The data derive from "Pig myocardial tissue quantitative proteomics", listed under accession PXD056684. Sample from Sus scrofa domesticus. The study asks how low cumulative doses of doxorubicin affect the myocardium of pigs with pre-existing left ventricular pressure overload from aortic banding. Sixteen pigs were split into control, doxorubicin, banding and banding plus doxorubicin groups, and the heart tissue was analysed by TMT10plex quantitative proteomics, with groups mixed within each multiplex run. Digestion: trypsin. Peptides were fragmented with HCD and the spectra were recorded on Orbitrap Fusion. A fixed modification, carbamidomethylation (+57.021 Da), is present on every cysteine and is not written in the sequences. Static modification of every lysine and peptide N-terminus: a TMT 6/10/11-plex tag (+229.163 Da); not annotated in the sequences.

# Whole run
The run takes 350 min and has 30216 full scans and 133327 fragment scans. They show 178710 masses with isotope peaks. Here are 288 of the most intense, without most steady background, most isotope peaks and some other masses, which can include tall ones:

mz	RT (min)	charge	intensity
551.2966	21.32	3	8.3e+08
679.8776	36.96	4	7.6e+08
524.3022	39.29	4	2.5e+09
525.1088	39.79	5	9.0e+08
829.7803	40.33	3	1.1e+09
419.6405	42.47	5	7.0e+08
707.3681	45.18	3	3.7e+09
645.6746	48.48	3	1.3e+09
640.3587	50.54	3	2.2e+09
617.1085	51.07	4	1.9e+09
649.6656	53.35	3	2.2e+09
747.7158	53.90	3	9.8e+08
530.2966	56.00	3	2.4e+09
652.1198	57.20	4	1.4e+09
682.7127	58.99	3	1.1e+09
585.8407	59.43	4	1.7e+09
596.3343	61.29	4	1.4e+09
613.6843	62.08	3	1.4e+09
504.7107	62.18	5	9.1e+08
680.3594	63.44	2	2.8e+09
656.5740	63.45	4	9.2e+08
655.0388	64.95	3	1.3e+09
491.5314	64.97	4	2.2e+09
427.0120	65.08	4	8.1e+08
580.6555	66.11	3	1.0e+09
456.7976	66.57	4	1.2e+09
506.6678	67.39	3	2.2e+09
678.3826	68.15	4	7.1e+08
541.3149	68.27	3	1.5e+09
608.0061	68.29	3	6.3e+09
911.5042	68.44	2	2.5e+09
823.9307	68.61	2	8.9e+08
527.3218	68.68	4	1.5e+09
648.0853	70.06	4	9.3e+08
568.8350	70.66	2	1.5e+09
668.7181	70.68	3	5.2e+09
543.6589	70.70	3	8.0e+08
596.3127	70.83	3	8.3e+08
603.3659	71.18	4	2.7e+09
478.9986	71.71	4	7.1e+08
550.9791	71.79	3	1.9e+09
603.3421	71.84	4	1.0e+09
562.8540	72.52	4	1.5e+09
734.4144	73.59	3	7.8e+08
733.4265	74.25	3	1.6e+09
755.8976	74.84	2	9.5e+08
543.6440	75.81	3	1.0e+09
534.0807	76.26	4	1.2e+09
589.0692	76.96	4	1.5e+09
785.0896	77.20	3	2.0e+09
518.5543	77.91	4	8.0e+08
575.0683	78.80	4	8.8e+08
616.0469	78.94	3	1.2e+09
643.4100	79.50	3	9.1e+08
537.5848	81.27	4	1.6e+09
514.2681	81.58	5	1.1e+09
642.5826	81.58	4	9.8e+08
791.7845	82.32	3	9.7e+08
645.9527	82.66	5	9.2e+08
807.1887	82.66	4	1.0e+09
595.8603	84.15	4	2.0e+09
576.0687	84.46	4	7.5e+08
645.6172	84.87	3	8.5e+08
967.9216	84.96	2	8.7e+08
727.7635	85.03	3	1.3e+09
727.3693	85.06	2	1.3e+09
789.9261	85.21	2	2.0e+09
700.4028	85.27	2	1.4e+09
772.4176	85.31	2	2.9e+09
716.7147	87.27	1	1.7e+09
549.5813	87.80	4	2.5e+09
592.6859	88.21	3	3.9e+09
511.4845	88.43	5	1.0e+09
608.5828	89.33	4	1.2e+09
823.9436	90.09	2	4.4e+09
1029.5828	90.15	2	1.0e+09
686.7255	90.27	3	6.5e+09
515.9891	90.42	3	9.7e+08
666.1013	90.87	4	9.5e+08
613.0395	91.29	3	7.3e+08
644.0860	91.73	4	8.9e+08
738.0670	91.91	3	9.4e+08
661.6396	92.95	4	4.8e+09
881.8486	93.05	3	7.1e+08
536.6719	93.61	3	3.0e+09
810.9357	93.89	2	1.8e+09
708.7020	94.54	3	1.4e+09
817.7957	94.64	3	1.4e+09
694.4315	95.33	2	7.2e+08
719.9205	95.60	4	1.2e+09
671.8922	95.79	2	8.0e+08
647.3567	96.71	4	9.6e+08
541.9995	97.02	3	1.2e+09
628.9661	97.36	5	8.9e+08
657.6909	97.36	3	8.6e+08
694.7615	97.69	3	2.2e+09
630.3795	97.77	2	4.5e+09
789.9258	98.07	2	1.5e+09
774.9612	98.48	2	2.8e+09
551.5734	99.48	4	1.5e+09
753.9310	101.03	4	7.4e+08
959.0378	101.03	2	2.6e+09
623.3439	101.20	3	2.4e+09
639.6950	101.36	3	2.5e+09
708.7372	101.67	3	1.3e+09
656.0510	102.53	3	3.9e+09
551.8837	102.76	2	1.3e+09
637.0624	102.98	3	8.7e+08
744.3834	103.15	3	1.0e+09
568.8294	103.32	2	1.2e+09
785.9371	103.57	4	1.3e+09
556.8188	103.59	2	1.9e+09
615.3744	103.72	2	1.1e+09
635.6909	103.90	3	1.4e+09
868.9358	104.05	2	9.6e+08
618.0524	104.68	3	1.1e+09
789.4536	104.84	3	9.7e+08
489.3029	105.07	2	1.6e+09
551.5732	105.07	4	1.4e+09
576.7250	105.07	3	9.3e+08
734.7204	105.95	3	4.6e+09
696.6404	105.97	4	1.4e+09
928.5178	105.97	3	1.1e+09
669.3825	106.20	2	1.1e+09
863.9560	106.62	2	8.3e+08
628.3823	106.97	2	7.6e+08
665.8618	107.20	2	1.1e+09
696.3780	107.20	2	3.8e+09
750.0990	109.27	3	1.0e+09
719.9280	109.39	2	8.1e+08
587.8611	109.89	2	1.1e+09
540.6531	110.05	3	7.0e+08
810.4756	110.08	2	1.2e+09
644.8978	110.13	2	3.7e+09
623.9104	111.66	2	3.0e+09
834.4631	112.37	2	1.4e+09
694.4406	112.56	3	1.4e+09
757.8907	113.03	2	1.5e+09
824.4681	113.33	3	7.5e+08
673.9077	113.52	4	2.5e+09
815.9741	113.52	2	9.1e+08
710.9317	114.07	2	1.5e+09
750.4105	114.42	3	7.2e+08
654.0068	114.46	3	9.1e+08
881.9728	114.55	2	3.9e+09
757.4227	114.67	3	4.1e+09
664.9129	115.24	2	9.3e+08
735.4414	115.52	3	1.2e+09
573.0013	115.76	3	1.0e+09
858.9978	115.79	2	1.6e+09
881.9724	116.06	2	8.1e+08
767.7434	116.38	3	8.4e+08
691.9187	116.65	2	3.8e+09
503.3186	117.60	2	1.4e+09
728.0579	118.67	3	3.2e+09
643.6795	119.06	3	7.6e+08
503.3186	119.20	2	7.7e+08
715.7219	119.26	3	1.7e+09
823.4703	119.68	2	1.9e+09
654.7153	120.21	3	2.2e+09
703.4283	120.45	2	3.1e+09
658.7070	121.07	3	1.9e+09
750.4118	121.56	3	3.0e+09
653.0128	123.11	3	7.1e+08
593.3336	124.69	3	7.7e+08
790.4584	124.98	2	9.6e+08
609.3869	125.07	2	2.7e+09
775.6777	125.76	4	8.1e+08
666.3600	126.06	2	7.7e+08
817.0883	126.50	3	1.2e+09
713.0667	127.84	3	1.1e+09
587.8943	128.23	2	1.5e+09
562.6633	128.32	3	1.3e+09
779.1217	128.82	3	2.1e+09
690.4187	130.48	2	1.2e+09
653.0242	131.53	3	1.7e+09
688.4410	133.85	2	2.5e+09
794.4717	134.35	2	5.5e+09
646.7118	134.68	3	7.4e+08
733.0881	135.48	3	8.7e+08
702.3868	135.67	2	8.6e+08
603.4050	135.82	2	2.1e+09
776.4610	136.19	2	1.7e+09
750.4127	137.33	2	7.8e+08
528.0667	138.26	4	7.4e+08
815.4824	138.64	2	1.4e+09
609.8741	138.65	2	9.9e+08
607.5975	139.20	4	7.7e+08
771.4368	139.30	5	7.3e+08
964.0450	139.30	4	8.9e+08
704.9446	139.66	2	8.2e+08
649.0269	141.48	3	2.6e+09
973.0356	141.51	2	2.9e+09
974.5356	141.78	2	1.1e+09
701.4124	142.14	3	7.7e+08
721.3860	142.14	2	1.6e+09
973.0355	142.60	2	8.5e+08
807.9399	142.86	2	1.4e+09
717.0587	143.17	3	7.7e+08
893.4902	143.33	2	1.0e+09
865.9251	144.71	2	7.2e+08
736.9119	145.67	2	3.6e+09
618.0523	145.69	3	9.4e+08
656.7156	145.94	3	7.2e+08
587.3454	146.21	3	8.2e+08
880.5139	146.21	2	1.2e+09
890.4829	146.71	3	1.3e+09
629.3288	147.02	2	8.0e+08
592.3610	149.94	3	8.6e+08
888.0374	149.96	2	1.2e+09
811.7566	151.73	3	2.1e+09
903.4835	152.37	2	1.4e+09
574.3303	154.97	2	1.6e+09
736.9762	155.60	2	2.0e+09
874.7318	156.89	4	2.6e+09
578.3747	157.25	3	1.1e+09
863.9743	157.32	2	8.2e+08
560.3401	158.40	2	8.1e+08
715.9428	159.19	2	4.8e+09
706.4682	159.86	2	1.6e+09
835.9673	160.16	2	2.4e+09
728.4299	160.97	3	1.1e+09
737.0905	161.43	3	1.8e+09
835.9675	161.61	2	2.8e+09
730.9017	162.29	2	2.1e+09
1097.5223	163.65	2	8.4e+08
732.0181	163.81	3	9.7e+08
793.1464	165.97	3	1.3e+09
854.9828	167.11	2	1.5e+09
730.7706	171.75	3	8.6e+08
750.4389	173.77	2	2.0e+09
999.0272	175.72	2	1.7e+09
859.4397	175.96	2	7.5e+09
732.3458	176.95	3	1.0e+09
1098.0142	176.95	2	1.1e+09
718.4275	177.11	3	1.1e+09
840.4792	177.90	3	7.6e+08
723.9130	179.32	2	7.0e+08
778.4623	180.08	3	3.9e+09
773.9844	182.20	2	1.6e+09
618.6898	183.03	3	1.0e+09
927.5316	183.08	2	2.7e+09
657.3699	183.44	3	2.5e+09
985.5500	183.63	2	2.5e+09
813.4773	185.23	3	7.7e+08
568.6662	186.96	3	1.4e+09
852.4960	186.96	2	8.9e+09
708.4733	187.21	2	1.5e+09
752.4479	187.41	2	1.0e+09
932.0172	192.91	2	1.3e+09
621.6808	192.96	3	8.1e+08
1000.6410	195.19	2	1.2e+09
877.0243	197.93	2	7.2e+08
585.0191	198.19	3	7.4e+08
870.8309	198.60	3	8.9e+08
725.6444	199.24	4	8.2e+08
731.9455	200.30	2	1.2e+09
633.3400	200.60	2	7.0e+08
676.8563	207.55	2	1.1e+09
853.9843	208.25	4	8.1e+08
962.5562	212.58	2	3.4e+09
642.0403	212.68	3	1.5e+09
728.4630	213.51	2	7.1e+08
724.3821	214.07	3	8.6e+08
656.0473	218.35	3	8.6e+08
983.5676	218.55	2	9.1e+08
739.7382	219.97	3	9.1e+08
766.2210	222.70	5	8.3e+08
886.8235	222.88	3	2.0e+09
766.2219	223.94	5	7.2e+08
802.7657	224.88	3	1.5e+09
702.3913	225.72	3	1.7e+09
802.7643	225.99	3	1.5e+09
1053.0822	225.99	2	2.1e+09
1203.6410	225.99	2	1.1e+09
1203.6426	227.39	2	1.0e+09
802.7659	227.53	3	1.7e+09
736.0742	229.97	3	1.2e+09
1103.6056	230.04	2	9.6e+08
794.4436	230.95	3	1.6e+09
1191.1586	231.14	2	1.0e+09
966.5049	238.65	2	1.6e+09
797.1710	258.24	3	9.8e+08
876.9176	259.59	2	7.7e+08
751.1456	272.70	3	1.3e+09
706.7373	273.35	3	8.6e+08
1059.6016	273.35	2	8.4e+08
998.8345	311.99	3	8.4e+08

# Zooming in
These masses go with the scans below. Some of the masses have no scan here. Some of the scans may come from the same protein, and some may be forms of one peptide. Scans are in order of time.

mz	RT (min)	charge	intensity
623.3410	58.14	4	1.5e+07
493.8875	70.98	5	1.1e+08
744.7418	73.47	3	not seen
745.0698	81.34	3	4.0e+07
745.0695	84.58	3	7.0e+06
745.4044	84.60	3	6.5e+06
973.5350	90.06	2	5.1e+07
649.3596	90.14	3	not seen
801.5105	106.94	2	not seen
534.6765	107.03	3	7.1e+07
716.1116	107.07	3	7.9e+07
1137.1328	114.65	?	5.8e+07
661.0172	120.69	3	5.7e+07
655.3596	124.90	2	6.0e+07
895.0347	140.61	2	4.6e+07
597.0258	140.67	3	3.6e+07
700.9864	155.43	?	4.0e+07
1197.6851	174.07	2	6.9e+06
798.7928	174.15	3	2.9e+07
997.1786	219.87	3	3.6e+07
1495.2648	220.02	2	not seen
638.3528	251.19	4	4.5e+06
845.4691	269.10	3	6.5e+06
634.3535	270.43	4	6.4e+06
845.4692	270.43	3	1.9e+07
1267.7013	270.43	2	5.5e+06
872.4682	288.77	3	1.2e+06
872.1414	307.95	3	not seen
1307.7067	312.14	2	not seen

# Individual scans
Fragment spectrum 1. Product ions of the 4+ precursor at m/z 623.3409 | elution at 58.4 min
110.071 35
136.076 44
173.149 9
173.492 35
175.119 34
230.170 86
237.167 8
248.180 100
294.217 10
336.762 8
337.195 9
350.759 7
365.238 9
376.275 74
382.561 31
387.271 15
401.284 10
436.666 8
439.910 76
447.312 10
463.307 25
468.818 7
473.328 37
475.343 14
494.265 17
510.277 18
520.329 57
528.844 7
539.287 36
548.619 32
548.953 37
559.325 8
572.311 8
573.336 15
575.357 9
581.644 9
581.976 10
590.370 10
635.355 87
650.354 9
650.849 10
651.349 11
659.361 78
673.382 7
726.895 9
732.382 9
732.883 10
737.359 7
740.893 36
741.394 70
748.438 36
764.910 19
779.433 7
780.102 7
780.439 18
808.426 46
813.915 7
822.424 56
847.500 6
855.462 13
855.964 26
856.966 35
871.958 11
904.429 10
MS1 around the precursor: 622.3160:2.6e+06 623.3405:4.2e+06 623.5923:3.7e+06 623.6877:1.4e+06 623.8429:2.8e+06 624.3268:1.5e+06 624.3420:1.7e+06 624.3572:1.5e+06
Ions assigned:
y1 +K 376.275
y2 +S 463.307
y3 +G 520.329
y4 +N[Deamidated] 635.355
y5 +I 748.438
y6 +V 847.500
b4 673.382
b4^2 337.195
b6^2 +KD 573.336
b6^3 382.561
b8^2 +GD 659.361
b8^3 439.910
b9^2 +Y 740.893
b9^3 494.265
b10^2 +Y 822.424
b10^3 548.619
b11^2 +V 871.958
b11^3 581.644
b8-H2O^2 650.354
b8-NH3^2 650.849
b9-NH3^2 732.382
b10-NH3^2 813.915
int YYVI 539.287
immonium Y 136.076
tag ion 230.170
b10^3 isotope 548.953
b11^3 isotope 581.976
b8-NH3^2 isotope 651.349
b9-NH3^2 isotope 732.883
Candidate peptides:
1. TRADKDGDYYVIN[Deamidated]GSK - confident
From: Short/branched chain specific acyl-CoA dehydrogenase, mitochondrial (ACADSB, A0A4X1SF08)

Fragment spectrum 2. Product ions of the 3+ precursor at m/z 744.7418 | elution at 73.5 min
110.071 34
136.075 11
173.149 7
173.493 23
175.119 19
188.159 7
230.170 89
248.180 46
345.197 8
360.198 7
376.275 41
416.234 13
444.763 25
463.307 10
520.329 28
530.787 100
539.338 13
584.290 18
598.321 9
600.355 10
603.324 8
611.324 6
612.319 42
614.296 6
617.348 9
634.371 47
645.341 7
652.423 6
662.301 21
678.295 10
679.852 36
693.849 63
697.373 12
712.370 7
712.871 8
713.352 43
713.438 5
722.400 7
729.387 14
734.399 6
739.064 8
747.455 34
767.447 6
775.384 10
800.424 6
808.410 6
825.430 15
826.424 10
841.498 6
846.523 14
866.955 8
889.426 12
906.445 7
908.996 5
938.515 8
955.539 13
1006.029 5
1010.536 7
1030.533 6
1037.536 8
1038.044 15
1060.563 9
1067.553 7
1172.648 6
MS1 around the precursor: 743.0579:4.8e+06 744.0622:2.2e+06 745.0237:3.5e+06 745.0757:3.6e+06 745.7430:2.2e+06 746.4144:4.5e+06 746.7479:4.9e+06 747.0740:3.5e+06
Relative to scan 1, this peptide measures about 258.13 Da lighter. Recurring here: scan 1's y1, y2 and y3.
Ions assigned:
y1 +K 376.275
y2 +S 463.307
y3 +G 520.329
y4 +N 634.371
y5 +I 747.455
y6 +V 846.523
y8 +YY 1172.648
y12^2 908.996
b2 +AD 416.234
b4^2 +KD 444.763
b6 +GD 1060.563
b6^2 530.787
b7^2 +Y 612.319
b8^2 +Y 693.849
y4-NH3 617.348
precursor-NH3^3 739.064
int DKDG 645.341
immonium Y 136.075
tag ion 230.170
Candidate peptides:
1. ADKDGDYYVINGSK - confident
From: Short/branched chain specific acyl-CoA dehydrogenase, mitochondrial (ACADSB, A0A4X1SF08)
Likely co-fragmented peptide: IEQLQNHENEDIYK/3 at m/z 744.40, with y2 539.338, b3 600.355, y3 652.423, b4 713.438, y4 767.447, b5 841.498, b6 955.539, y6 1010.536

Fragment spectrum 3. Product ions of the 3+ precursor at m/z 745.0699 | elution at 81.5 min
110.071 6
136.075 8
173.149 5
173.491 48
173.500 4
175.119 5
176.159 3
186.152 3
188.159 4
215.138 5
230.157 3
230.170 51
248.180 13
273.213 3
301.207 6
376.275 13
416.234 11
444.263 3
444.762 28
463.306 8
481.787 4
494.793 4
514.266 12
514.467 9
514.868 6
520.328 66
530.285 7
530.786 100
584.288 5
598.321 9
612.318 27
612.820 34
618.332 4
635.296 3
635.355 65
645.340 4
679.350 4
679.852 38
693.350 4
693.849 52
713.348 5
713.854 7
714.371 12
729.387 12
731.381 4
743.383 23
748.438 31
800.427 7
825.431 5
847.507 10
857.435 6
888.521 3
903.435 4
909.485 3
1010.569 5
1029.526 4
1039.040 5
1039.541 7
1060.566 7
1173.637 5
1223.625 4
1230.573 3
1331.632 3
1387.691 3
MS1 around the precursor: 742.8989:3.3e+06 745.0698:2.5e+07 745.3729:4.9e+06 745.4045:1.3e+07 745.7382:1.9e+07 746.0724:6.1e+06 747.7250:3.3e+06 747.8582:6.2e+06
Relative to scan 2, the neutral mass is about 0.98 Da heavier. The peaks in common include that scan's b4^2, b6, b6^2, b7^2, b8^2, y1, y2 and y3. Shifted by that mass, divided by the ion's charge: scan 2's y4 to 635.355, y5 to 748.438, y6 to 847.507, y8 to 1173.637, y12^2 to 909.485.
Ions assigned:
y1 +K 376.275
y2 +S 463.306
y3 +G 520.328
y4 +N[Deamidated] 635.355
y5 +I 748.438
y6 +V 847.507
y7 +Y 1010.569
y8 +Y 1173.637
y12^2 909.485
b1 +A 301.207
b2 +D 416.234
b4 +KD 888.521
b4^2 444.762
b6 +GD 1060.566
b6^2 530.786
b7 +Y 1223.625
b7^2 612.318
b8^2 +Y 693.849
b9^2 +V 743.383
b11^2 +IN[Deamidated] 857.435
y4-NH3 618.332
a1 273.213
int DKDG 645.340
immonium Y 136.075
tag ion 230.170
b7^2 isotope 612.820
Candidate peptides:
1. ADKDGDYYVIN[Deamidated]GSK - confident
From: Short/branched chain specific acyl-CoA dehydrogenase, mitochondrial (ACADSB, A0A4X1SF08)

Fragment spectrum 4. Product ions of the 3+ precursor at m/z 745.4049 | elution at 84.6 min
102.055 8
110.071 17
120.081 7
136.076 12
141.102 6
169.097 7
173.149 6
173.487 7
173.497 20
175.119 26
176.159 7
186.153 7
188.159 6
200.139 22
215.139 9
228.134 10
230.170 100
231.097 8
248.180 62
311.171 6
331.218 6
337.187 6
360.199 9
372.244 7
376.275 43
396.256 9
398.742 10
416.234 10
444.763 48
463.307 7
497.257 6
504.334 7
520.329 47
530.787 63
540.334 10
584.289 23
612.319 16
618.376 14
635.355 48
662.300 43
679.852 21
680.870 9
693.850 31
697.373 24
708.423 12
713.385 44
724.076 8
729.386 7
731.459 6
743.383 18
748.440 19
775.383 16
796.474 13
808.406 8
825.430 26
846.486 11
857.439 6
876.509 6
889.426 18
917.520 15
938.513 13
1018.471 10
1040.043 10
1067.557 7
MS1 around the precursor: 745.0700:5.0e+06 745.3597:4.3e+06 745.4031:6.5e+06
Ions assigned:
y1 +K 376.275
y2 +S 463.307
y3 +G 520.329
y4 +N[Deamidated] 635.355
y5 +I 748.440
b2 +AD 416.234
b4^2 +KD 444.763
b6^2 +GD 530.787
b7^2 +Y 612.319
b8^2 +Y 693.850
b9^2 +V 743.383
b11^2 +IN[Deamidated] 857.439
immonium Y 136.076
tag ion 230.170
Candidate peptides:
1. ADKDGDYYVIN[Deamidated]GSK isolated at M+1 - fairly confident
From: Short/branched chain specific acyl-CoA dehydrogenase, mitochondrial (ACADSB, A0A4X1SF08)

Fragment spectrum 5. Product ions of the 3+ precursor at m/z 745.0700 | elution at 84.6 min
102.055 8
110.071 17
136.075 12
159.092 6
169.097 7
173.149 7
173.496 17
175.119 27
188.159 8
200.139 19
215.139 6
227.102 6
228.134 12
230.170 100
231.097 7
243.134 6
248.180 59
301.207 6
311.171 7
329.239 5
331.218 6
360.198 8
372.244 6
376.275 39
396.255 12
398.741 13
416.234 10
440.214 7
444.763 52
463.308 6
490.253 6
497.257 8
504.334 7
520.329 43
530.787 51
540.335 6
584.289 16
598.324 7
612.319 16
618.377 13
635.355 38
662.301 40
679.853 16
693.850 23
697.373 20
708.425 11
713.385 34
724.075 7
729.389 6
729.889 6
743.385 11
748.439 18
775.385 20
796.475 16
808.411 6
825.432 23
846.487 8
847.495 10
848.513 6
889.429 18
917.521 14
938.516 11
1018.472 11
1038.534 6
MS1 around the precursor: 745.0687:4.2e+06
Same precursor as scan 3, but 3 min later. Recurring here: that scan's b7^2, b8^2, b9^2, y1, y2, y3, y4 and y5.
Ions assigned:
y1 +K 376.275
y2 +S 463.308
y3 +G 520.329
y4 +N[Deamidated] 635.355
y5 +I 748.439
b1 +A 301.207
b2 +D 416.234
b4^2 +KD 444.763
b6^2 +GD 530.787
b7^2 +Y 612.319
b8^2 +Y 693.850
b9^2 +V 743.385
immonium Y 136.075
tag ion 230.170
Candidate peptides:
1. ADKDGDYYVIN[Deamidated]GSK - confident
From: Short/branched chain specific acyl-CoA dehydrogenase, mitochondrial (ACADSB, A0A4X1SF08)

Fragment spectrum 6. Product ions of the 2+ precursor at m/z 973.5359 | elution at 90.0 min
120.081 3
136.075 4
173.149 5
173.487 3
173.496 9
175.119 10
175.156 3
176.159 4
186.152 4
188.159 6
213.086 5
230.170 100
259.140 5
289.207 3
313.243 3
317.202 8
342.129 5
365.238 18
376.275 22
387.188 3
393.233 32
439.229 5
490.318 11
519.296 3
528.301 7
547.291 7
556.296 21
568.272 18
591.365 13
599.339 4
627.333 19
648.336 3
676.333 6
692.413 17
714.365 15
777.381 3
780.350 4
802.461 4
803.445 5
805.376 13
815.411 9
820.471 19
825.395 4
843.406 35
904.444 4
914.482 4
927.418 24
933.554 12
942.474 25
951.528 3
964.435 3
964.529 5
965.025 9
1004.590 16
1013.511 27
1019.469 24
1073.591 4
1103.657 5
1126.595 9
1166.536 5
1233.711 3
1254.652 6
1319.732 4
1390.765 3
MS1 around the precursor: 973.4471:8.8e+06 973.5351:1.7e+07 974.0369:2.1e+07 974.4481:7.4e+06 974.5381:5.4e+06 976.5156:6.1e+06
Ions assigned:
y1 +K 376.275
y2 +N 490.318
y3 +T 591.365
y4 +T 692.413
y5 +Q 820.471
y6 +I 933.554
y7 +A 1004.590
y8 +V 1103.657
y10 +SE 1319.732
y11 +A 1390.765
b1 +Y 393.233
b2 +Y 556.296
b3 +A 627.333
b4 +S 714.365
b5 +E 843.406
b6 +V 942.474
b7 +A 1013.511
b8 +I 1126.595
b9 +Q 1254.652
y5-H2O 802.461
y5-NH3 803.445
b5-H2O 825.395
a1 365.238
a2 528.301
a3 599.339
a5 815.411
a6 914.482
precursor-H2O^2 964.529
precursor-NH3^2 965.025
int ASEV 387.188
immonium Y 136.075
tag ion 230.170
Candidate peptides:
1. YYASEVAIQTTNK - confident
From: Short/branched chain specific acyl-CoA dehydrogenase, mitochondrial (ACADSB, A0A4X1SF08)
Likely co-fragmented peptide: STEEEVDFPDEYTR/2 at m/z 973.45, with y1 175.119, y3 439.229, b3 547.291, y4 568.272, b4 676.333, y6 780.350, b5 805.376, b6 904.444, y7 927.418, b7 1019.469, b8 1166.536

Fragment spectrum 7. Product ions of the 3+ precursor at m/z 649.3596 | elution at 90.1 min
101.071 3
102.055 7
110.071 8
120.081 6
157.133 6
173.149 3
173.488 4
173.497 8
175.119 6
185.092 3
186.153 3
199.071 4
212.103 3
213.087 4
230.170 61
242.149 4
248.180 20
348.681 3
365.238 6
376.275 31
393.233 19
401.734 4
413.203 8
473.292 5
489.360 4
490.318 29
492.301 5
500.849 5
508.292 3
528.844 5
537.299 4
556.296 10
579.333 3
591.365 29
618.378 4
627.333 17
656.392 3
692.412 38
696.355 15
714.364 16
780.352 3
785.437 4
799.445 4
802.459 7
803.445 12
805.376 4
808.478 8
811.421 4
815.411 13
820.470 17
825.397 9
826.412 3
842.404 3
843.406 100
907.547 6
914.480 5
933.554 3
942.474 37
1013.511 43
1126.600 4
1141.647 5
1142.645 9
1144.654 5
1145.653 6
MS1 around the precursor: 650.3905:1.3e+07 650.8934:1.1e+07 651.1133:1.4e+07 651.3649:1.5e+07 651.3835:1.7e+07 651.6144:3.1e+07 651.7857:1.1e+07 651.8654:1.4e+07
Same neutral mass as scan 6, in a different charge state and at about the same time. The peaks in common include that scan's b7, b8, y1, y2, y3, y4, y5 and y6.
Ions assigned:
y1 +K 376.275
y2 +N 490.318
y3 +T 591.365
y4 +T 692.412
y5 +Q 820.470
y6 +I 933.554
b1 +Y 393.233
b2 +Y 556.296
b3 +A 627.333
b4 +S 714.364
b5 +E 843.406
b6 +V 942.474
b7 +A 1013.511
b8 +I 1126.600
y2-NH3 473.292
y5-H2O 802.459
y5-NH3 803.445
y5-H2O^2 401.734
b4-H2O 696.355
b5-H2O 825.397
a1 365.238
a5 815.411
a6 914.480
int IQ 242.149
immonium Q 101.071
immonium E 102.055
tag ion 230.170
Candidate peptides:
1. YYASEVAIQTTNK - confident
From: Short/branched chain specific acyl-CoA dehydrogenase, mitochondrial (ACADSB, A0A4X1SF08)

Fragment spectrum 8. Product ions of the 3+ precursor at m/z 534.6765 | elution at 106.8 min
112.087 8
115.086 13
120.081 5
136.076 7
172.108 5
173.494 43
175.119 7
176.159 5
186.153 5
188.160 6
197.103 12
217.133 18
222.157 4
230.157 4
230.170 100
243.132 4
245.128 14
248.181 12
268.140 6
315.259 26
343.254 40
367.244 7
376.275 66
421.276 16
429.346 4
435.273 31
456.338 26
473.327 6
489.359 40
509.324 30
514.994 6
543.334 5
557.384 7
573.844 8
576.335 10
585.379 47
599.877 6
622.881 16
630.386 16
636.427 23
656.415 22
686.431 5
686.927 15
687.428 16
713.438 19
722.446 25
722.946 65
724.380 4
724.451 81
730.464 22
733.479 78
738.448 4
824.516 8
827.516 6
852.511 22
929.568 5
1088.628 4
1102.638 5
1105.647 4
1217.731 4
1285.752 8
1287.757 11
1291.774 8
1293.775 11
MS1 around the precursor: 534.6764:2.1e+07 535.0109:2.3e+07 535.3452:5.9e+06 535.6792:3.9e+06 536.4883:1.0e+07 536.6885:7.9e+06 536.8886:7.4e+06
Ions assigned:
y1 +K 376.275
y2 +I 489.359
y3 +F 636.427
y4 +P 733.479
y4^2 367.244
y7^2 +AGR 509.324
y8^2 +E 573.844
y9^2 +L 630.386
b1 +L 343.254
b2 +L 456.338
b3 +E 585.379
b4 +A 656.415
b5 +G 713.438
b6^2 +R 435.273
y6-NH3 929.568
b6-NH3 852.511
a1 315.259
a3 557.384
int PF-CO 217.133
int LE 243.132
int PF 245.128
immonium R-NH3 112.087
immonium F 120.081
tag ion 230.170
Candidate peptides:
1. LLEAGRPFIK - confident
From: Short/branched chain specific acyl-CoA dehydrogenase, mitochondrial (ACADSB, A0A4X1SF08)

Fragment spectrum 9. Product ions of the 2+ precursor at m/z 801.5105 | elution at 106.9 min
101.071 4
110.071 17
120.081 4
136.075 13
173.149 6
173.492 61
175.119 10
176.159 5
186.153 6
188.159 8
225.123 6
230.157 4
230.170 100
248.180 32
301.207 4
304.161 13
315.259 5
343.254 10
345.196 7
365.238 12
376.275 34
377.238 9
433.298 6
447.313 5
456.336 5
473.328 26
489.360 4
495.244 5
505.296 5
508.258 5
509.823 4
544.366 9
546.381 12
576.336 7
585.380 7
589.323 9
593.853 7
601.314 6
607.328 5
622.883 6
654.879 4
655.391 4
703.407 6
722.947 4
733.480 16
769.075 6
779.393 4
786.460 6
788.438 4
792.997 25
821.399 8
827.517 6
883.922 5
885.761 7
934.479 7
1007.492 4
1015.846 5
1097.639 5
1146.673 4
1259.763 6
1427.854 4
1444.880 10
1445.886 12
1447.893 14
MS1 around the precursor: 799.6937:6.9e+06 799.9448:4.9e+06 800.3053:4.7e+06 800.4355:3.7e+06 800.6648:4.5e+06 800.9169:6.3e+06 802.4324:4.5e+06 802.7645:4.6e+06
Same neutral mass as scan 8, at another charge and at about the same time. Shared peaks include scan 8's b1, b2, b3, y1, y2 and y4.
Ions assigned:
y1 +K 376.275
y2 +I 489.360
y4 +PF 733.480
y8 1146.673
y9 +L 1259.763
b1 +L 343.254
b2 +L 456.336
b3 +E 585.380
a1 315.259
precursor-NH3^2 792.997
immonium F 120.081
tag ion 230.170
Candidate peptides:
1. LLEAGRPFIK - confident
From: Short/branched chain specific acyl-CoA dehydrogenase, mitochondrial (ACADSB, A0A4X1SF08)

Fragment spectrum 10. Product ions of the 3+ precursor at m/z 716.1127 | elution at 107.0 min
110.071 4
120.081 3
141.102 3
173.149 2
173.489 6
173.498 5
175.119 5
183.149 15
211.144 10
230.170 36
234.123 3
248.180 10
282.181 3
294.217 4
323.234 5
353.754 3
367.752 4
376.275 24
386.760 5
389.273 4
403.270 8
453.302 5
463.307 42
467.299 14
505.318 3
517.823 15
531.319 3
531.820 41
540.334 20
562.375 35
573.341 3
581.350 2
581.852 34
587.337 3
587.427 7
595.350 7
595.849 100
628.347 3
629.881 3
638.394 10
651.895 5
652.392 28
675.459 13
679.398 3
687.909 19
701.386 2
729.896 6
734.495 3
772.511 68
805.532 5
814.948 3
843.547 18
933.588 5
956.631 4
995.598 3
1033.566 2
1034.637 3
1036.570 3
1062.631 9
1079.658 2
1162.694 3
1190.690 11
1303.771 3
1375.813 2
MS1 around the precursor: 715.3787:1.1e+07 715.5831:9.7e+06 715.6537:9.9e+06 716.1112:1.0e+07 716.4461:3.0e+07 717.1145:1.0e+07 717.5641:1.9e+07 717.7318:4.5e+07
Ions assigned:
y1 +K 376.275
y2 +S 463.307
y3 +V 562.375
y4 +L 675.459
y5 +P 772.511
y5^2 386.760
y6 +A 843.547
y7 +I 956.631
b1 +K 587.427
b1^2 294.217
b2 +F 734.495
b2^2 367.752
b3 +A 805.532
b3^2 403.270
b4 +Q 933.588
b4^2 467.299
b5 +E 1062.631
b5^2 531.820
b6 +Q 1190.690
b6^2 595.849
b7 +I 1303.771
b7^2 652.392
b8^2 +A 687.909
b6-NH3^2 587.337
b8-NH3^2 679.398
a5 1034.637
a6 1162.694
int PL-CO 183.149
int PL 211.144
int IAP 282.181
immonium F 120.081
tag ion 230.170
Candidate peptides:
1. KFAQEQIAPLVSK - confident
From: Short/branched chain specific acyl-CoA dehydrogenase, mitochondrial (ACADSB, A0A4X1SF08)

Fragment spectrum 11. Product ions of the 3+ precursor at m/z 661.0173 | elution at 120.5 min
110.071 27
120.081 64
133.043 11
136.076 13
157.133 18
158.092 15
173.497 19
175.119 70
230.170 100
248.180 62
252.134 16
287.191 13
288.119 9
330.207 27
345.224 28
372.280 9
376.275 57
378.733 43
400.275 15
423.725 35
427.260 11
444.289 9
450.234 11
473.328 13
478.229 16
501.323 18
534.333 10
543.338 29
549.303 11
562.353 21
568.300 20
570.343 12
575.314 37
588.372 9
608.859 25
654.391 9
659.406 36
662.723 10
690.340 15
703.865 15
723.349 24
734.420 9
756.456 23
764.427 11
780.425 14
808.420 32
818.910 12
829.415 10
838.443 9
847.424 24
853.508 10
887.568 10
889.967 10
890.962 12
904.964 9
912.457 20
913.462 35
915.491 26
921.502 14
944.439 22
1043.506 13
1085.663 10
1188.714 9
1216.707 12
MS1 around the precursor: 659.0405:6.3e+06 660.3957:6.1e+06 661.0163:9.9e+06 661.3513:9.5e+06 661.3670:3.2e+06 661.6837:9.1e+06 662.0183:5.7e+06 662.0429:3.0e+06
Ions assigned:
y1 +R 175.119
y3 +GL 345.224
y5 +TE 575.314
y6 +D 690.340
y7^2 +R 423.725
b1 +G 287.191
b2 +I 400.275
b3 +T 501.323
b5 +CF 808.420
b6 +L 921.502
b10^2 703.865
b12^2 +TE 818.910
b13^2 +G 847.424
y1-NH3 158.092
y7-NH3 829.415
y8-NH3 944.439
y9-NH3 1043.506
a2 372.280
a3 473.328
a5 780.425
int TEG 288.119
immonium F 120.081
immonium C(cam) 133.043
tag ion 230.170
Candidate peptides:
1. GITCFLVDRDTEGLR - confident
From: Short/branched chain specific acyl-CoA dehydrogenase, mitochondrial (ACADSB, A0A4X1SF08)

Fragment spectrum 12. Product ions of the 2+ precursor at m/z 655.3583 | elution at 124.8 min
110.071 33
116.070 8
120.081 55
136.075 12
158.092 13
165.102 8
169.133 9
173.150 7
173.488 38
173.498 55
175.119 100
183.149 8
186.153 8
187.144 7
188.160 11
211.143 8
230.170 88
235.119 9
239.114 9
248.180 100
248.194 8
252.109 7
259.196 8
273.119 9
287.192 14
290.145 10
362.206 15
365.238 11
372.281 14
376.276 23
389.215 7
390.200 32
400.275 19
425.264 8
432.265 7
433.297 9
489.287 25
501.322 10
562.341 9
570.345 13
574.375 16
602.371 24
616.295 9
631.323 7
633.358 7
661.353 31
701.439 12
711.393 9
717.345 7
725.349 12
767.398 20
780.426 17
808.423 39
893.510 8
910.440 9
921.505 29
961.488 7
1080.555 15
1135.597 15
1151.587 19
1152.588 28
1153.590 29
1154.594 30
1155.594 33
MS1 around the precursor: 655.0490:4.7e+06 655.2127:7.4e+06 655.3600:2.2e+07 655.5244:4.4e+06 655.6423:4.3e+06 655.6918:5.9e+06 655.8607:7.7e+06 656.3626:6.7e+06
Relative to scan 11, this peptide measures about 671.33 Da lighter. Recurring here: that scan's b1, b2, b3, b5, b6 and y1.
Ions assigned:
y1 +R 175.119
y2 +D 290.145
y3 +V 389.215
y7 910.440
b1 +G 287.192
b2 +I 400.275
b3 +T 501.322
b4 +C 661.353
b5 +F 808.423
b6 +L 921.505
b8 +VD 1135.597
y1-NH3 158.092
y2-NH3 273.119
a1 259.196
a2 372.281
a4 633.358
a5 780.426
a6 893.510
immonium F 120.081
tag ion 230.170
Candidate peptides:
1. GITCFLVDR - confident
From: Short/branched chain specific acyl-CoA dehydrogenase, mitochondrial (ACADSB, A0A4X1SF08)

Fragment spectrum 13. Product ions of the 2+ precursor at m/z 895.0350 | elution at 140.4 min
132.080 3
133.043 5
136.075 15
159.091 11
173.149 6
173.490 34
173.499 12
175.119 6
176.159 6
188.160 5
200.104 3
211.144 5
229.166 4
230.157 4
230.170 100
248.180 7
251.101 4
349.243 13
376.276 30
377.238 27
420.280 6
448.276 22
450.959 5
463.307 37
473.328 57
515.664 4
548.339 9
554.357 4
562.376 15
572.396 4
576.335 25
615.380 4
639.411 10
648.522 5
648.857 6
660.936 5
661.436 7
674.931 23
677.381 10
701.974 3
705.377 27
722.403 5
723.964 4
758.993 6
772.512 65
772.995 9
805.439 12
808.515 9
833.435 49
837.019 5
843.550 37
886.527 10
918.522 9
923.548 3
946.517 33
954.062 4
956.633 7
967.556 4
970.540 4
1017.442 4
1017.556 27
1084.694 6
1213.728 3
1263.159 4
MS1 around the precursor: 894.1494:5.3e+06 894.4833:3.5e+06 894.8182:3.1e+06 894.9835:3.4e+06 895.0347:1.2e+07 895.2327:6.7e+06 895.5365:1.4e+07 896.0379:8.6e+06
Against scan 10, the neutral mass is about 357.26 Da lighter. The peaks in common include that scan's y1, y2, y3, y5, y6 and y7. Shifted by that mass: scan 10's b2 to 377.238 (b1 here), b3 to 448.276 (b2 here), b4 to 576.335 (b3 here), b5 to 705.377 (b4 here), b6 to 833.435 (b5 here).
Ions assigned:
y1 +K 376.276
y2 +S 463.307
y3 +V 562.376
y5 +PL 772.512
y6 +A 843.550
y7 +I 956.633
y8 +Q 1084.694
y9 +E 1213.728
b1 +F 377.238
b2 +A 448.276
b3 +Q 576.335
b4 +E 705.377
b5 +Q 833.435
b6 +I 946.517
b7 +A 1017.556
a1 349.243
a2 420.280
a3 548.339
a4 677.381
a5 805.439
a6 918.522
precursor-NH3^2 886.527
int AQ 200.104
int PL 211.144
tag ion 230.170
Candidate peptides:
1. FAQEQIAPLVSK - confident
From: Short/branched chain specific acyl-CoA dehydrogenase, mitochondrial (ACADSB, A0A4X1SF08)

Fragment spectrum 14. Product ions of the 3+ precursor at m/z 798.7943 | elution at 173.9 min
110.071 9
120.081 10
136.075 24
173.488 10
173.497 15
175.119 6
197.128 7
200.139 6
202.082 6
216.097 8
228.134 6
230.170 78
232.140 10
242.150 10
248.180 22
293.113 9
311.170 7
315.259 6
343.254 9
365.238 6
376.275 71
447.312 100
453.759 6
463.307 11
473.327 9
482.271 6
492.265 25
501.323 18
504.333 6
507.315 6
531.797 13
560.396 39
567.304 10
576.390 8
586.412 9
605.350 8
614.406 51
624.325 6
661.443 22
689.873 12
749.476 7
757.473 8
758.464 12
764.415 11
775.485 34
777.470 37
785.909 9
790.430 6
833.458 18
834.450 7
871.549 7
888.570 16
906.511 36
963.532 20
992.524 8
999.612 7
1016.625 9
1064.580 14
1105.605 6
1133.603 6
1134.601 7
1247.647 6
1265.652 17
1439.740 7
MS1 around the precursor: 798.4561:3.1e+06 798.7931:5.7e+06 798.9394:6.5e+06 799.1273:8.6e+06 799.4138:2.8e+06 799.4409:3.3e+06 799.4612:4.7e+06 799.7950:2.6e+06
Ions assigned:
y1 +K 376.275
y2 +A 447.312
y3 +I 560.396
y4 +T 661.443
y5 +N 775.485
y6 +L 888.570
y7 +Q 1016.625
b1 +I 343.254
b3 +GT 501.323
b4 +I 614.406
b5 +Y 777.470
b6 +E 906.511
b7 +G 963.532
b8 +T 1064.580
b10 +SN 1265.652
y5-H2O 757.473
y5-NH3 758.464
y6-NH3 871.549
b9-H2O 1133.603
b10-H2O 1247.647
a1 315.259
a3 473.327
a4 586.412
a5 749.476
int NI-CO 200.139
int SN 202.082
int NT 216.097
int NI 228.134
int IQ 242.150
int YE 293.113
immonium Y 136.075
tag ion 230.170
b9-H2O isotope 1134.601
Candidate peptides:
1. IGTIYEGTSNIQLNTIAK - confident
From: Short/branched chain specific acyl-CoA dehydrogenase, mitochondrial (ACADSB, A0A4X1SF08)
Likely co-fragmented peptide: FDILDQEMK/2 at m/z 798.94, with b2 492.265, y2 507.315, b3 605.350, y4 764.415, b5 833.458, y6 992.524, y7 1105.605

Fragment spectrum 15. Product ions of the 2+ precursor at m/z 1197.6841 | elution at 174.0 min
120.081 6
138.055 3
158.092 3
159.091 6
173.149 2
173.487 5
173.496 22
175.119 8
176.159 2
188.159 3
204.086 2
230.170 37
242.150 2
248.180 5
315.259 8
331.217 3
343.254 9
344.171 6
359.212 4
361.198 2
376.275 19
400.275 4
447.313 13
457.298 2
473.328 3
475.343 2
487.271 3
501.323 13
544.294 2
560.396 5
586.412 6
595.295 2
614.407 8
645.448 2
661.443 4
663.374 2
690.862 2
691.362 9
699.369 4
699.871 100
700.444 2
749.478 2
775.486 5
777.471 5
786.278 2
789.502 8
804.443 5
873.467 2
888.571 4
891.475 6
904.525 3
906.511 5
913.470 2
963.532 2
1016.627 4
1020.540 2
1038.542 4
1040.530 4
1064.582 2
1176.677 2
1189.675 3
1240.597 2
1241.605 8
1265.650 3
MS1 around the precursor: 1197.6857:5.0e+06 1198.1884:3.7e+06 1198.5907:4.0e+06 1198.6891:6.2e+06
Same neutral mass as scan 14, at another charge and at about the same time. Recurring here: scan 14's b10, y1, y2, y3, y4, y5, y6 and y7.
Ions assigned:
y1 +K 376.275
y2 +A 447.313
y3 +I 560.396
y4 +T 661.443
y5 +N 775.486
y6 +L 888.571
y7 +Q 1016.627
b1 +I 343.254
b2 +G 400.275
b3 +T 501.323
b4 +I 614.407
b5 +Y 777.471
b6 +E 906.511
b7 +G 963.532
b8 +T 1064.582
b10 +SN 1265.650
a1 315.259
a3 473.328
a4 586.412
a5 749.478
tag ion 230.170
Candidate peptides:
1. IGTIYEGTSNIQLNTIAK - confident
From: Short/branched chain specific acyl-CoA dehydrogenase, mitochondrial (ACADSB, A0A4X1SF08)

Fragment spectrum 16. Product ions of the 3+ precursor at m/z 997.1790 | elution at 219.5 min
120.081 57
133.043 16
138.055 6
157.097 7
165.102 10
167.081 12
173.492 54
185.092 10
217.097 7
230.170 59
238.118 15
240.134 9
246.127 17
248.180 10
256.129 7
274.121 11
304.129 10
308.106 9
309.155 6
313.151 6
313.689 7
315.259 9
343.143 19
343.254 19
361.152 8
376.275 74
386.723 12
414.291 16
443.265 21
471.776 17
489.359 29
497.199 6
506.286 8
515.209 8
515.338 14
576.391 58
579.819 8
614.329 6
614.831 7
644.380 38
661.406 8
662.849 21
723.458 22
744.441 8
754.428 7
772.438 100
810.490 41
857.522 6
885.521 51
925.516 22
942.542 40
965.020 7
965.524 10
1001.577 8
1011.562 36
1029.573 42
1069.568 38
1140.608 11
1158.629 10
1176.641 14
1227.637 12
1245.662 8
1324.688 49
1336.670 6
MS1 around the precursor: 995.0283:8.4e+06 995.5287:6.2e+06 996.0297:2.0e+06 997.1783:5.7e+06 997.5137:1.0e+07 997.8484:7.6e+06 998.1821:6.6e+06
Ions assigned:
y1 +K 376.275
y2 +L 489.359
y3 +S 576.391
y4 +F 723.458
y5 +S 810.490
y6 +D 925.516
y8 +GS 1069.568
y9 +A 1140.608
y10 +S 1227.637
y11 +P 1324.688
y11^2 662.849
b1 +L 343.254
b2 +A 414.291
b3 +T 515.338
b4 +E 644.380
b5 +Q 772.438
b6 +L 885.521
b7 +G 942.542
b8 +S 1029.573
b9 +F 1176.641
b10 +C 1336.670
b5-H2O 754.428
b8-H2O 1011.562
b9-H2O 1158.629
a1 315.259
a5 744.441
a6 857.522
a8 1001.577
int PS-CO 157.097
int PS-H2O 167.081
int PS 185.092
int PSA-H2O 238.118
int CL-CO 246.127
int PSA 256.129
int CL 274.121
int FC 308.106
int PSAG 313.151
int CLS-H2O 343.143
int CLS 361.152
int PSAGSD 515.209
immonium F 120.081
immonium C(cam) 133.043
tag ion 230.170
Candidate peptides:
1. LATEQLGSFCLSEPSAGSDSFSLK - confident
From: Short/branched chain specific acyl-CoA dehydrogenase, mitochondrial (ACADSB, A0A4X1SF08)

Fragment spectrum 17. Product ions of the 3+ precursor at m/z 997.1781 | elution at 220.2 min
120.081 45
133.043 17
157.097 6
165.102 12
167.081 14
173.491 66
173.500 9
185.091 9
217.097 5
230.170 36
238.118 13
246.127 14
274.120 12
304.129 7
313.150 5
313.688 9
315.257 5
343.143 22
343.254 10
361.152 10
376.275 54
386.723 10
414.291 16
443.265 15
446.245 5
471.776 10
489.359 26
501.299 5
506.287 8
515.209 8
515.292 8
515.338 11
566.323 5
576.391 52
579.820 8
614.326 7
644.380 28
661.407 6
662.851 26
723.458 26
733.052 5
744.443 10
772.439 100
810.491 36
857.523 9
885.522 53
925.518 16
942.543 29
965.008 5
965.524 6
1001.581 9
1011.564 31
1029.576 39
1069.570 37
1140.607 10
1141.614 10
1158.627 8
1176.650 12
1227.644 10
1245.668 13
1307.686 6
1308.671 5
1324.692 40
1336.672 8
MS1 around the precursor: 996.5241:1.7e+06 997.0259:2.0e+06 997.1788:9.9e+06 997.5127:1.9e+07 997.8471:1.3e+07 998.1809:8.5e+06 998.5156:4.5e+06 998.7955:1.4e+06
Same precursor as scan 16. Shared peaks include scan 16's y4, y5, y6, y8, y9, y10, y11 and y11^2.
Ions assigned:
y1 +K 376.275
y2 +L 489.359
y3 +S 576.391
y4 +F 723.458
y5 +S 810.491
y6 +D 925.518
y8 +GS 1069.570
y9 +A 1140.607
y10 +S 1227.644
y10^2 614.326
y11 +P 1324.692
y11^2 662.851
b1 +L 343.254
b2 +A 414.291
b3 +T 515.338
b4 +E 644.380
b5 +Q 772.439
b6 +L 885.522
b7 +G 942.543
b8 +S 1029.576
b9 +F 1176.650
b10 +C 1336.672
b8-H2O 1011.564
b9-H2O 1158.627
a1 315.257
a5 744.443
a6 857.523
a8 1001.581
int PS-CO 157.097
int PS-H2O 167.081
int PS 185.091
int CL-CO 246.127
int CL 274.120
int PSAG 313.150
int CLS-H2O 343.143
int CLS 361.152
int PSAGSD 515.209
immonium F 120.081
immonium C(cam) 133.043
tag ion 230.170
y9 isotope 1141.614
Candidate peptides:
1. LATEQLGSFCLSEPSAGSDSFSLK - confident
From: Short/branched chain specific acyl-CoA dehydrogenase, mitochondrial (ACADSB, A0A4X1SF08)

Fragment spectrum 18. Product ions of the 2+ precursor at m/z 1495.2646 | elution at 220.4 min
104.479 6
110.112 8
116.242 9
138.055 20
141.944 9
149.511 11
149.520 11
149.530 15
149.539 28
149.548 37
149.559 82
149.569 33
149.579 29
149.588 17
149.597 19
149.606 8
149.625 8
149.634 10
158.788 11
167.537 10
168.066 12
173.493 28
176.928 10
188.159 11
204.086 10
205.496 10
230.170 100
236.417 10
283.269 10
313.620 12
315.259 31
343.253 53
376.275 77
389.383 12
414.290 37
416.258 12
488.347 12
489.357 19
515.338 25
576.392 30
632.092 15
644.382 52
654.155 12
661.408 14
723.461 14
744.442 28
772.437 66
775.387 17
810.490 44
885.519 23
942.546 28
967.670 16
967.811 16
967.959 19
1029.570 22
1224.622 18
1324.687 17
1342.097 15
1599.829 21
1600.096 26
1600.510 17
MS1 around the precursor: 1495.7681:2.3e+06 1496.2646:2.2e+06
Same neutral mass as scan 16, at another charge. Recurring here: that scan's b7, b8, y1, y2, y3, y4, y5 and y11.
Ions assigned:
y1 +K 376.275
y2 +L 489.357
y3 +S 576.392
y4 +F 723.461
y5 +S 810.490
y11 1324.687
b1 +L 343.253
b2 +A 414.290
b3 +T 515.338
b4 +E 644.382
b5 +Q 772.437
b6 +L 885.519
b7 +G 942.546
b8 +S 1029.570
a1 315.259
a5 744.442
tag ion 230.170
Candidate peptides:
1. LATEQLGSFCLSEPSAGSDSFSLK - confident
From: Short/branched chain specific acyl-CoA dehydrogenase, mitochondrial (ACADSB, A0A4X1SF08)

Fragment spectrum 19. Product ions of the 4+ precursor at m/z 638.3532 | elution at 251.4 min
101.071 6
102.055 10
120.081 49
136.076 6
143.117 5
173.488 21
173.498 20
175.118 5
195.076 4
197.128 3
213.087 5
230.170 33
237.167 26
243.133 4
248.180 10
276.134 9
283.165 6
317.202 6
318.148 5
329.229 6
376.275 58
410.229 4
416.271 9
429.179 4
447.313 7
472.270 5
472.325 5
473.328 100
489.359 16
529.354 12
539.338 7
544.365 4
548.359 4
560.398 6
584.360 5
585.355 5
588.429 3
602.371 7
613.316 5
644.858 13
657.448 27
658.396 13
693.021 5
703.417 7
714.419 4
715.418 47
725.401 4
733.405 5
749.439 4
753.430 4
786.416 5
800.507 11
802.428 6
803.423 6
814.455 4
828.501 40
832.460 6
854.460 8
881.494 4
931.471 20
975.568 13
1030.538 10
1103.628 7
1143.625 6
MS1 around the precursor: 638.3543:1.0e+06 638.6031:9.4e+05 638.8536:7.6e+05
Ions assigned:
y1 +K 376.275
y2 +P 473.328
y2^2 237.167
y3 +E 602.371
y4 +T 703.417
y5 +E 832.460
b1 +S 317.202
b2 +V 416.271
b3 +I 529.354
b4 +E 658.396
b5 +G 715.418
b6 +L 828.501
b7 +F 975.568
b8 +Q 1103.628
y3-H2O 584.360
y5-H2O 814.455
a6 800.507
int IE 243.133
int FQ 276.134
int GLM[Oxidation] 318.148
immonium Q 101.071
immonium E 102.055
immonium F 120.081
tag ion 230.170
Candidate peptides:
1. SVIEGLFQQGLM[Oxidation]GIETEPK - confident
From: Short/branched chain specific acyl-CoA dehydrogenase, mitochondrial (ACADSB, A0A4X1SF08)

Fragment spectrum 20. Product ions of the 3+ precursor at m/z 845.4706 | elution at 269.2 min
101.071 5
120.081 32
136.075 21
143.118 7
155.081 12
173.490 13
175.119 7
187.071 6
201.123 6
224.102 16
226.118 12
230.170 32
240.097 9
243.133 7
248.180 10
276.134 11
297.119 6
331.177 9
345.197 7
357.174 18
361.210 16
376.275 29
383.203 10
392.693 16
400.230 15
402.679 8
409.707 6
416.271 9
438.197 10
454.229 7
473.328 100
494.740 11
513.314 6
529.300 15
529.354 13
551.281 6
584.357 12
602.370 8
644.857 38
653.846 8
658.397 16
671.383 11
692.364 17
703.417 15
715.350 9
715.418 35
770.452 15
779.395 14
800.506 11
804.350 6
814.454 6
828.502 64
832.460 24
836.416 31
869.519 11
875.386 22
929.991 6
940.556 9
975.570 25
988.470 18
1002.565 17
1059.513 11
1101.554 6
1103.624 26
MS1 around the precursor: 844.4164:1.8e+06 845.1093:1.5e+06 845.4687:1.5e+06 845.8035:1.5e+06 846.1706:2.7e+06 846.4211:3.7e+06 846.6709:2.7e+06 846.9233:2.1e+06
Against scan 19, the neutral mass is about 15.99 Da lighter. The peaks in common include scan 19's b6, b7, b8, y1, y2, y3, y4 and y5.
Ions assigned:
y1 +K 376.275
y2 +P 473.328
y3 +E 602.370
y4 +T 703.417
y5 +E 832.460
y7 +GI 1002.565
b2 +SV 416.271
b3 +I 529.354
b4 +E 658.397
b5 +G 715.418
b6 +L 828.502
b7 +F 975.570
b8 +Q 1103.624
y3-H2O 584.357
y5-H2O 814.454
y15-H2O^2 929.991
a6 800.506
int EG 187.071
int IE 243.133
int FQ 276.134
immonium Q 101.071
immonium F 120.081
tag ion 230.170
Candidate peptides:
1. SVIEGLFQQGLMGIETEPK - confident
From: Short/branched chain specific acyl-CoA dehydrogenase, mitochondrial (ACADSB, A0A4X1SF08)

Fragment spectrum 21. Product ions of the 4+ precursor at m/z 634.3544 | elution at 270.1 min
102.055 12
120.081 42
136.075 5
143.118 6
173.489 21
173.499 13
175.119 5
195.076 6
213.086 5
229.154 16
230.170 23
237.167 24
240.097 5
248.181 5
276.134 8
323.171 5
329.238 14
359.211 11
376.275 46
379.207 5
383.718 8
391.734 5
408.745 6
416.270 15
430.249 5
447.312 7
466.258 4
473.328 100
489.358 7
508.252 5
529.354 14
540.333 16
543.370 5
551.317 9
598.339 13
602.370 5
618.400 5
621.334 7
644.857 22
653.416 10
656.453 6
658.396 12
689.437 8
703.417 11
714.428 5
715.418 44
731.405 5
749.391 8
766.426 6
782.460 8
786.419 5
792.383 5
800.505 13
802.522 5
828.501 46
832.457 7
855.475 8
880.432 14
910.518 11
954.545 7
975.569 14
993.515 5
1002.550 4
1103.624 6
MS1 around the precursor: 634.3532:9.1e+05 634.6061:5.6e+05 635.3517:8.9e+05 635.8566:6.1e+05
The same neutral mass as scan 20, in a different charge state. Recurring here: scan 20's b6, b7, b8, y1, y2, y3, y4 and y5.
Ions assigned:
y1 +K 376.275
y2 +P 473.328
y2^2 237.167
y3 +E 602.370
y4 +T 703.417
y5 +E 832.457
b2 +SV 416.270
b3 +I 529.354
b4 +E 658.396
b5 +G 715.418
b6 +L 828.501
b7 +F 975.569
b8 +Q 1103.624
a6 800.505
int FQ 276.134
immonium E 102.055
immonium F 120.081
tag ion 230.170
Candidate peptides:
1. SVIEGLFQQGLMGIETEPK - confident
From: Short/branched chain specific acyl-CoA dehydrogenase, mitochondrial (ACADSB, A0A4X1SF08)

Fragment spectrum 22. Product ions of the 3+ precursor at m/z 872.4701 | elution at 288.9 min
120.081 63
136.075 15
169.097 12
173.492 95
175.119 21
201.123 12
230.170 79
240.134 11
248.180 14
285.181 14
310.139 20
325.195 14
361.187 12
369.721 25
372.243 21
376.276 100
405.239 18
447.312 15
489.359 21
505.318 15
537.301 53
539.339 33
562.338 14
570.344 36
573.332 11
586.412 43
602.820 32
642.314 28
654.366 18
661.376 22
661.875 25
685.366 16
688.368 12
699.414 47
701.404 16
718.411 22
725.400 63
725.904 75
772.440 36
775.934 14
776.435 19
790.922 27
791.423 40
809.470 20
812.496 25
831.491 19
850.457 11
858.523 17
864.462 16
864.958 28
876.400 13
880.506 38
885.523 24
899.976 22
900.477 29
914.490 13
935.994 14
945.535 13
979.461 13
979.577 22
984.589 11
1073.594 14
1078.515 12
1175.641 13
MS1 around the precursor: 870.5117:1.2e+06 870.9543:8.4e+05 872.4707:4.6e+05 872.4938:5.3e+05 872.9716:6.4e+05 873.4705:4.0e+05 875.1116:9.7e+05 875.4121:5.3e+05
Ions assigned:
y1 +R 175.119
y5 573.332
y6 +N[Deamidated] 688.368
b5 701.404
b6 +A 772.440
b7 +L 885.523
b8 +V 984.589
tag ion 230.170
Candidate peptides:
1. VDASVALVCDLQNTVIN[Deamidated]DLIGR - tentative
2. VDASVALVCDLQN[Deamidated]TVINDLIGR - doubtful
From: Short/branched chain specific acyl-CoA dehydrogenase, mitochondrial (ACADSB, A0A4X1SF08), if the peptide is right

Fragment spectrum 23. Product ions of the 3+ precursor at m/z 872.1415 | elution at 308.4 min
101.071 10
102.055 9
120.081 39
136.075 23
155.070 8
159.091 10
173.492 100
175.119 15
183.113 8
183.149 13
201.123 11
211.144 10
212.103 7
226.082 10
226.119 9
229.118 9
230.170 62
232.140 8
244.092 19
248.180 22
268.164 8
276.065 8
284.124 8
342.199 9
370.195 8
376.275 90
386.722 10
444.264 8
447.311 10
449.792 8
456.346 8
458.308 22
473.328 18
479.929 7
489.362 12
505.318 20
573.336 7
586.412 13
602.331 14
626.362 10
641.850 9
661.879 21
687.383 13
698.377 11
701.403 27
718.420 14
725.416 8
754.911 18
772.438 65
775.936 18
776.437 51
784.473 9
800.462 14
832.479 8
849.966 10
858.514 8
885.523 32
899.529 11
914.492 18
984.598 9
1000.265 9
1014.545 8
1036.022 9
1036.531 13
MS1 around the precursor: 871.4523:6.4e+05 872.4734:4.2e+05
Ions assigned:
y1 +R 175.119
y2 +G 232.140
y4 +LI 458.308
y5 +D 573.336
y6 +N 687.383
y7 +I 800.462
y8 +V 899.529
b2 +VD 444.264
b4 +AS 602.331
b5 +V 701.403
b6 +A 772.438
b7 +L 885.523
b8 +V 984.598
int DLI 342.199
immonium Q 101.071
tag ion 230.170
Candidate peptides:
1. VDASVALVCDLQNTVINDLIGR - confident
From: Short/branched chain specific acyl-CoA dehydrogenase, mitochondrial (ACADSB, A0A4X1SF08)

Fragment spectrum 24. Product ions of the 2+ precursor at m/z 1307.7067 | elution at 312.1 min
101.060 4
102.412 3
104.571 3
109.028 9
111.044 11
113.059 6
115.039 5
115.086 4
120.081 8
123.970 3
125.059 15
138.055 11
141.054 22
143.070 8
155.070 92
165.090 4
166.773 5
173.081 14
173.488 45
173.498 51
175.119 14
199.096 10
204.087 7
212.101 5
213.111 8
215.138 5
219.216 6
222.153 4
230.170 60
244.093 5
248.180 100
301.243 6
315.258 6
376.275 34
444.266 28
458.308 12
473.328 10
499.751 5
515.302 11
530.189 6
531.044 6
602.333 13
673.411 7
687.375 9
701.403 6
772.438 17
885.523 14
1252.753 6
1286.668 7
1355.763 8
Same neutral mass as scan 23, in a different charge state, but 4 min later. Shared peaks include scan 23's b2, b4, b5, b6, b7, y1, y4 and y6.
Ions assigned:
y1 +R 175.119
y4 +LIG 458.308
y6 +ND 687.375
y12 1355.763
b2 +VD 444.266
b3 +A 515.302
b4 +S 602.333
b5 +V 701.403
b6 +A 772.438
b7 +L 885.523
a1 301.243
a5 673.411
tag ion 230.170
Candidate peptides:
1. VDASVALVCDLQNTVINDLIGR - fairly confident
From: Short/branched chain specific acyl-CoA dehydrogenase, mitochondrial (ACADSB, A0A4X1SF08)

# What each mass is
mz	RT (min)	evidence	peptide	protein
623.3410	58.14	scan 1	TRADKDGDYYVIN[Deamidated]GSK	ACADSB
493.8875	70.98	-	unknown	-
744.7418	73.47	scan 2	ADKDGDYYVINGSK	ACADSB
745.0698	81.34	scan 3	ADKDGDYYVIN[Deamidated]GSK	ACADSB
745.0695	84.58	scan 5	ADKDGDYYVIN[Deamidated]GSK	ACADSB
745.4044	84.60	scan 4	ADKDGDYYVIN[Deamidated]GSK isolated at M+1	ACADSB
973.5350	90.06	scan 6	YYASEVAIQTTNK	ACADSB
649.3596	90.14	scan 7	YYASEVAIQTTNK	ACADSB
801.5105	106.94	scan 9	LLEAGRPFIK	ACADSB
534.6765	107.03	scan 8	LLEAGRPFIK	ACADSB
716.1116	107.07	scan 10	KFAQEQIAPLVSK	ACADSB
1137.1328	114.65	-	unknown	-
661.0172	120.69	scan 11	GITCFLVDRDTEGLR	ACADSB
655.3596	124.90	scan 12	GITCFLVDR	ACADSB
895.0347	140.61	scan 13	FAQEQIAPLVSK	ACADSB
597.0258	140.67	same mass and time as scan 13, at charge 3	FAQEQIAPLVSK	ACADSB
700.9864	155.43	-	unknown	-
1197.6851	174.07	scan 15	IGTIYEGTSNIQLNTIAK	ACADSB
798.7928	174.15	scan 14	IGTIYEGTSNIQLNTIAK	ACADSB
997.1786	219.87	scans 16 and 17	LATEQLGSFCLSEPSAGSDSFSLK	ACADSB
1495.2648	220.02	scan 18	LATEQLGSFCLSEPSAGSDSFSLK	ACADSB
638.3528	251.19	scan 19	SVIEGLFQQGLM[Oxidation]GIETEPK	ACADSB
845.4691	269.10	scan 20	SVIEGLFQQGLMGIETEPK	ACADSB
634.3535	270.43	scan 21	SVIEGLFQQGLMGIETEPK	ACADSB
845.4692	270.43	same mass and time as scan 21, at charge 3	SVIEGLFQQGLMGIETEPK	ACADSB
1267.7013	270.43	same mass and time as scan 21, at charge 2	SVIEGLFQQGLMGIETEPK	ACADSB
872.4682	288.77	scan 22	VDASVALVCDLQNTVIN[Deamidated]DLIGR (uncertain)	ACADSB, if the peptide is right
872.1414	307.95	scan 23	VDASVALVCDLQNTVINDLIGR	ACADSB
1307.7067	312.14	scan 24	VDASVALVCDLQNTVINDLIGR	ACADSB

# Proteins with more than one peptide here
- Scans 1, 2, 3, 4, 5, 6, 7, 8, 9, 10, 11, 12, 13, 14, 15, 16, 17, 18, 19, 20, 21, 23 and 24: 12 peptides of Short/branched chain specific acyl-CoA dehydrogenase, mitochondrial (ACADSB, A0A4X1SF08). These scans cover residues 110-122, 132-150, 171-192, 206-245, 271-285, 396-405, 412-424 and 449-466 of its 472 residues. Scan 22 may belong here too.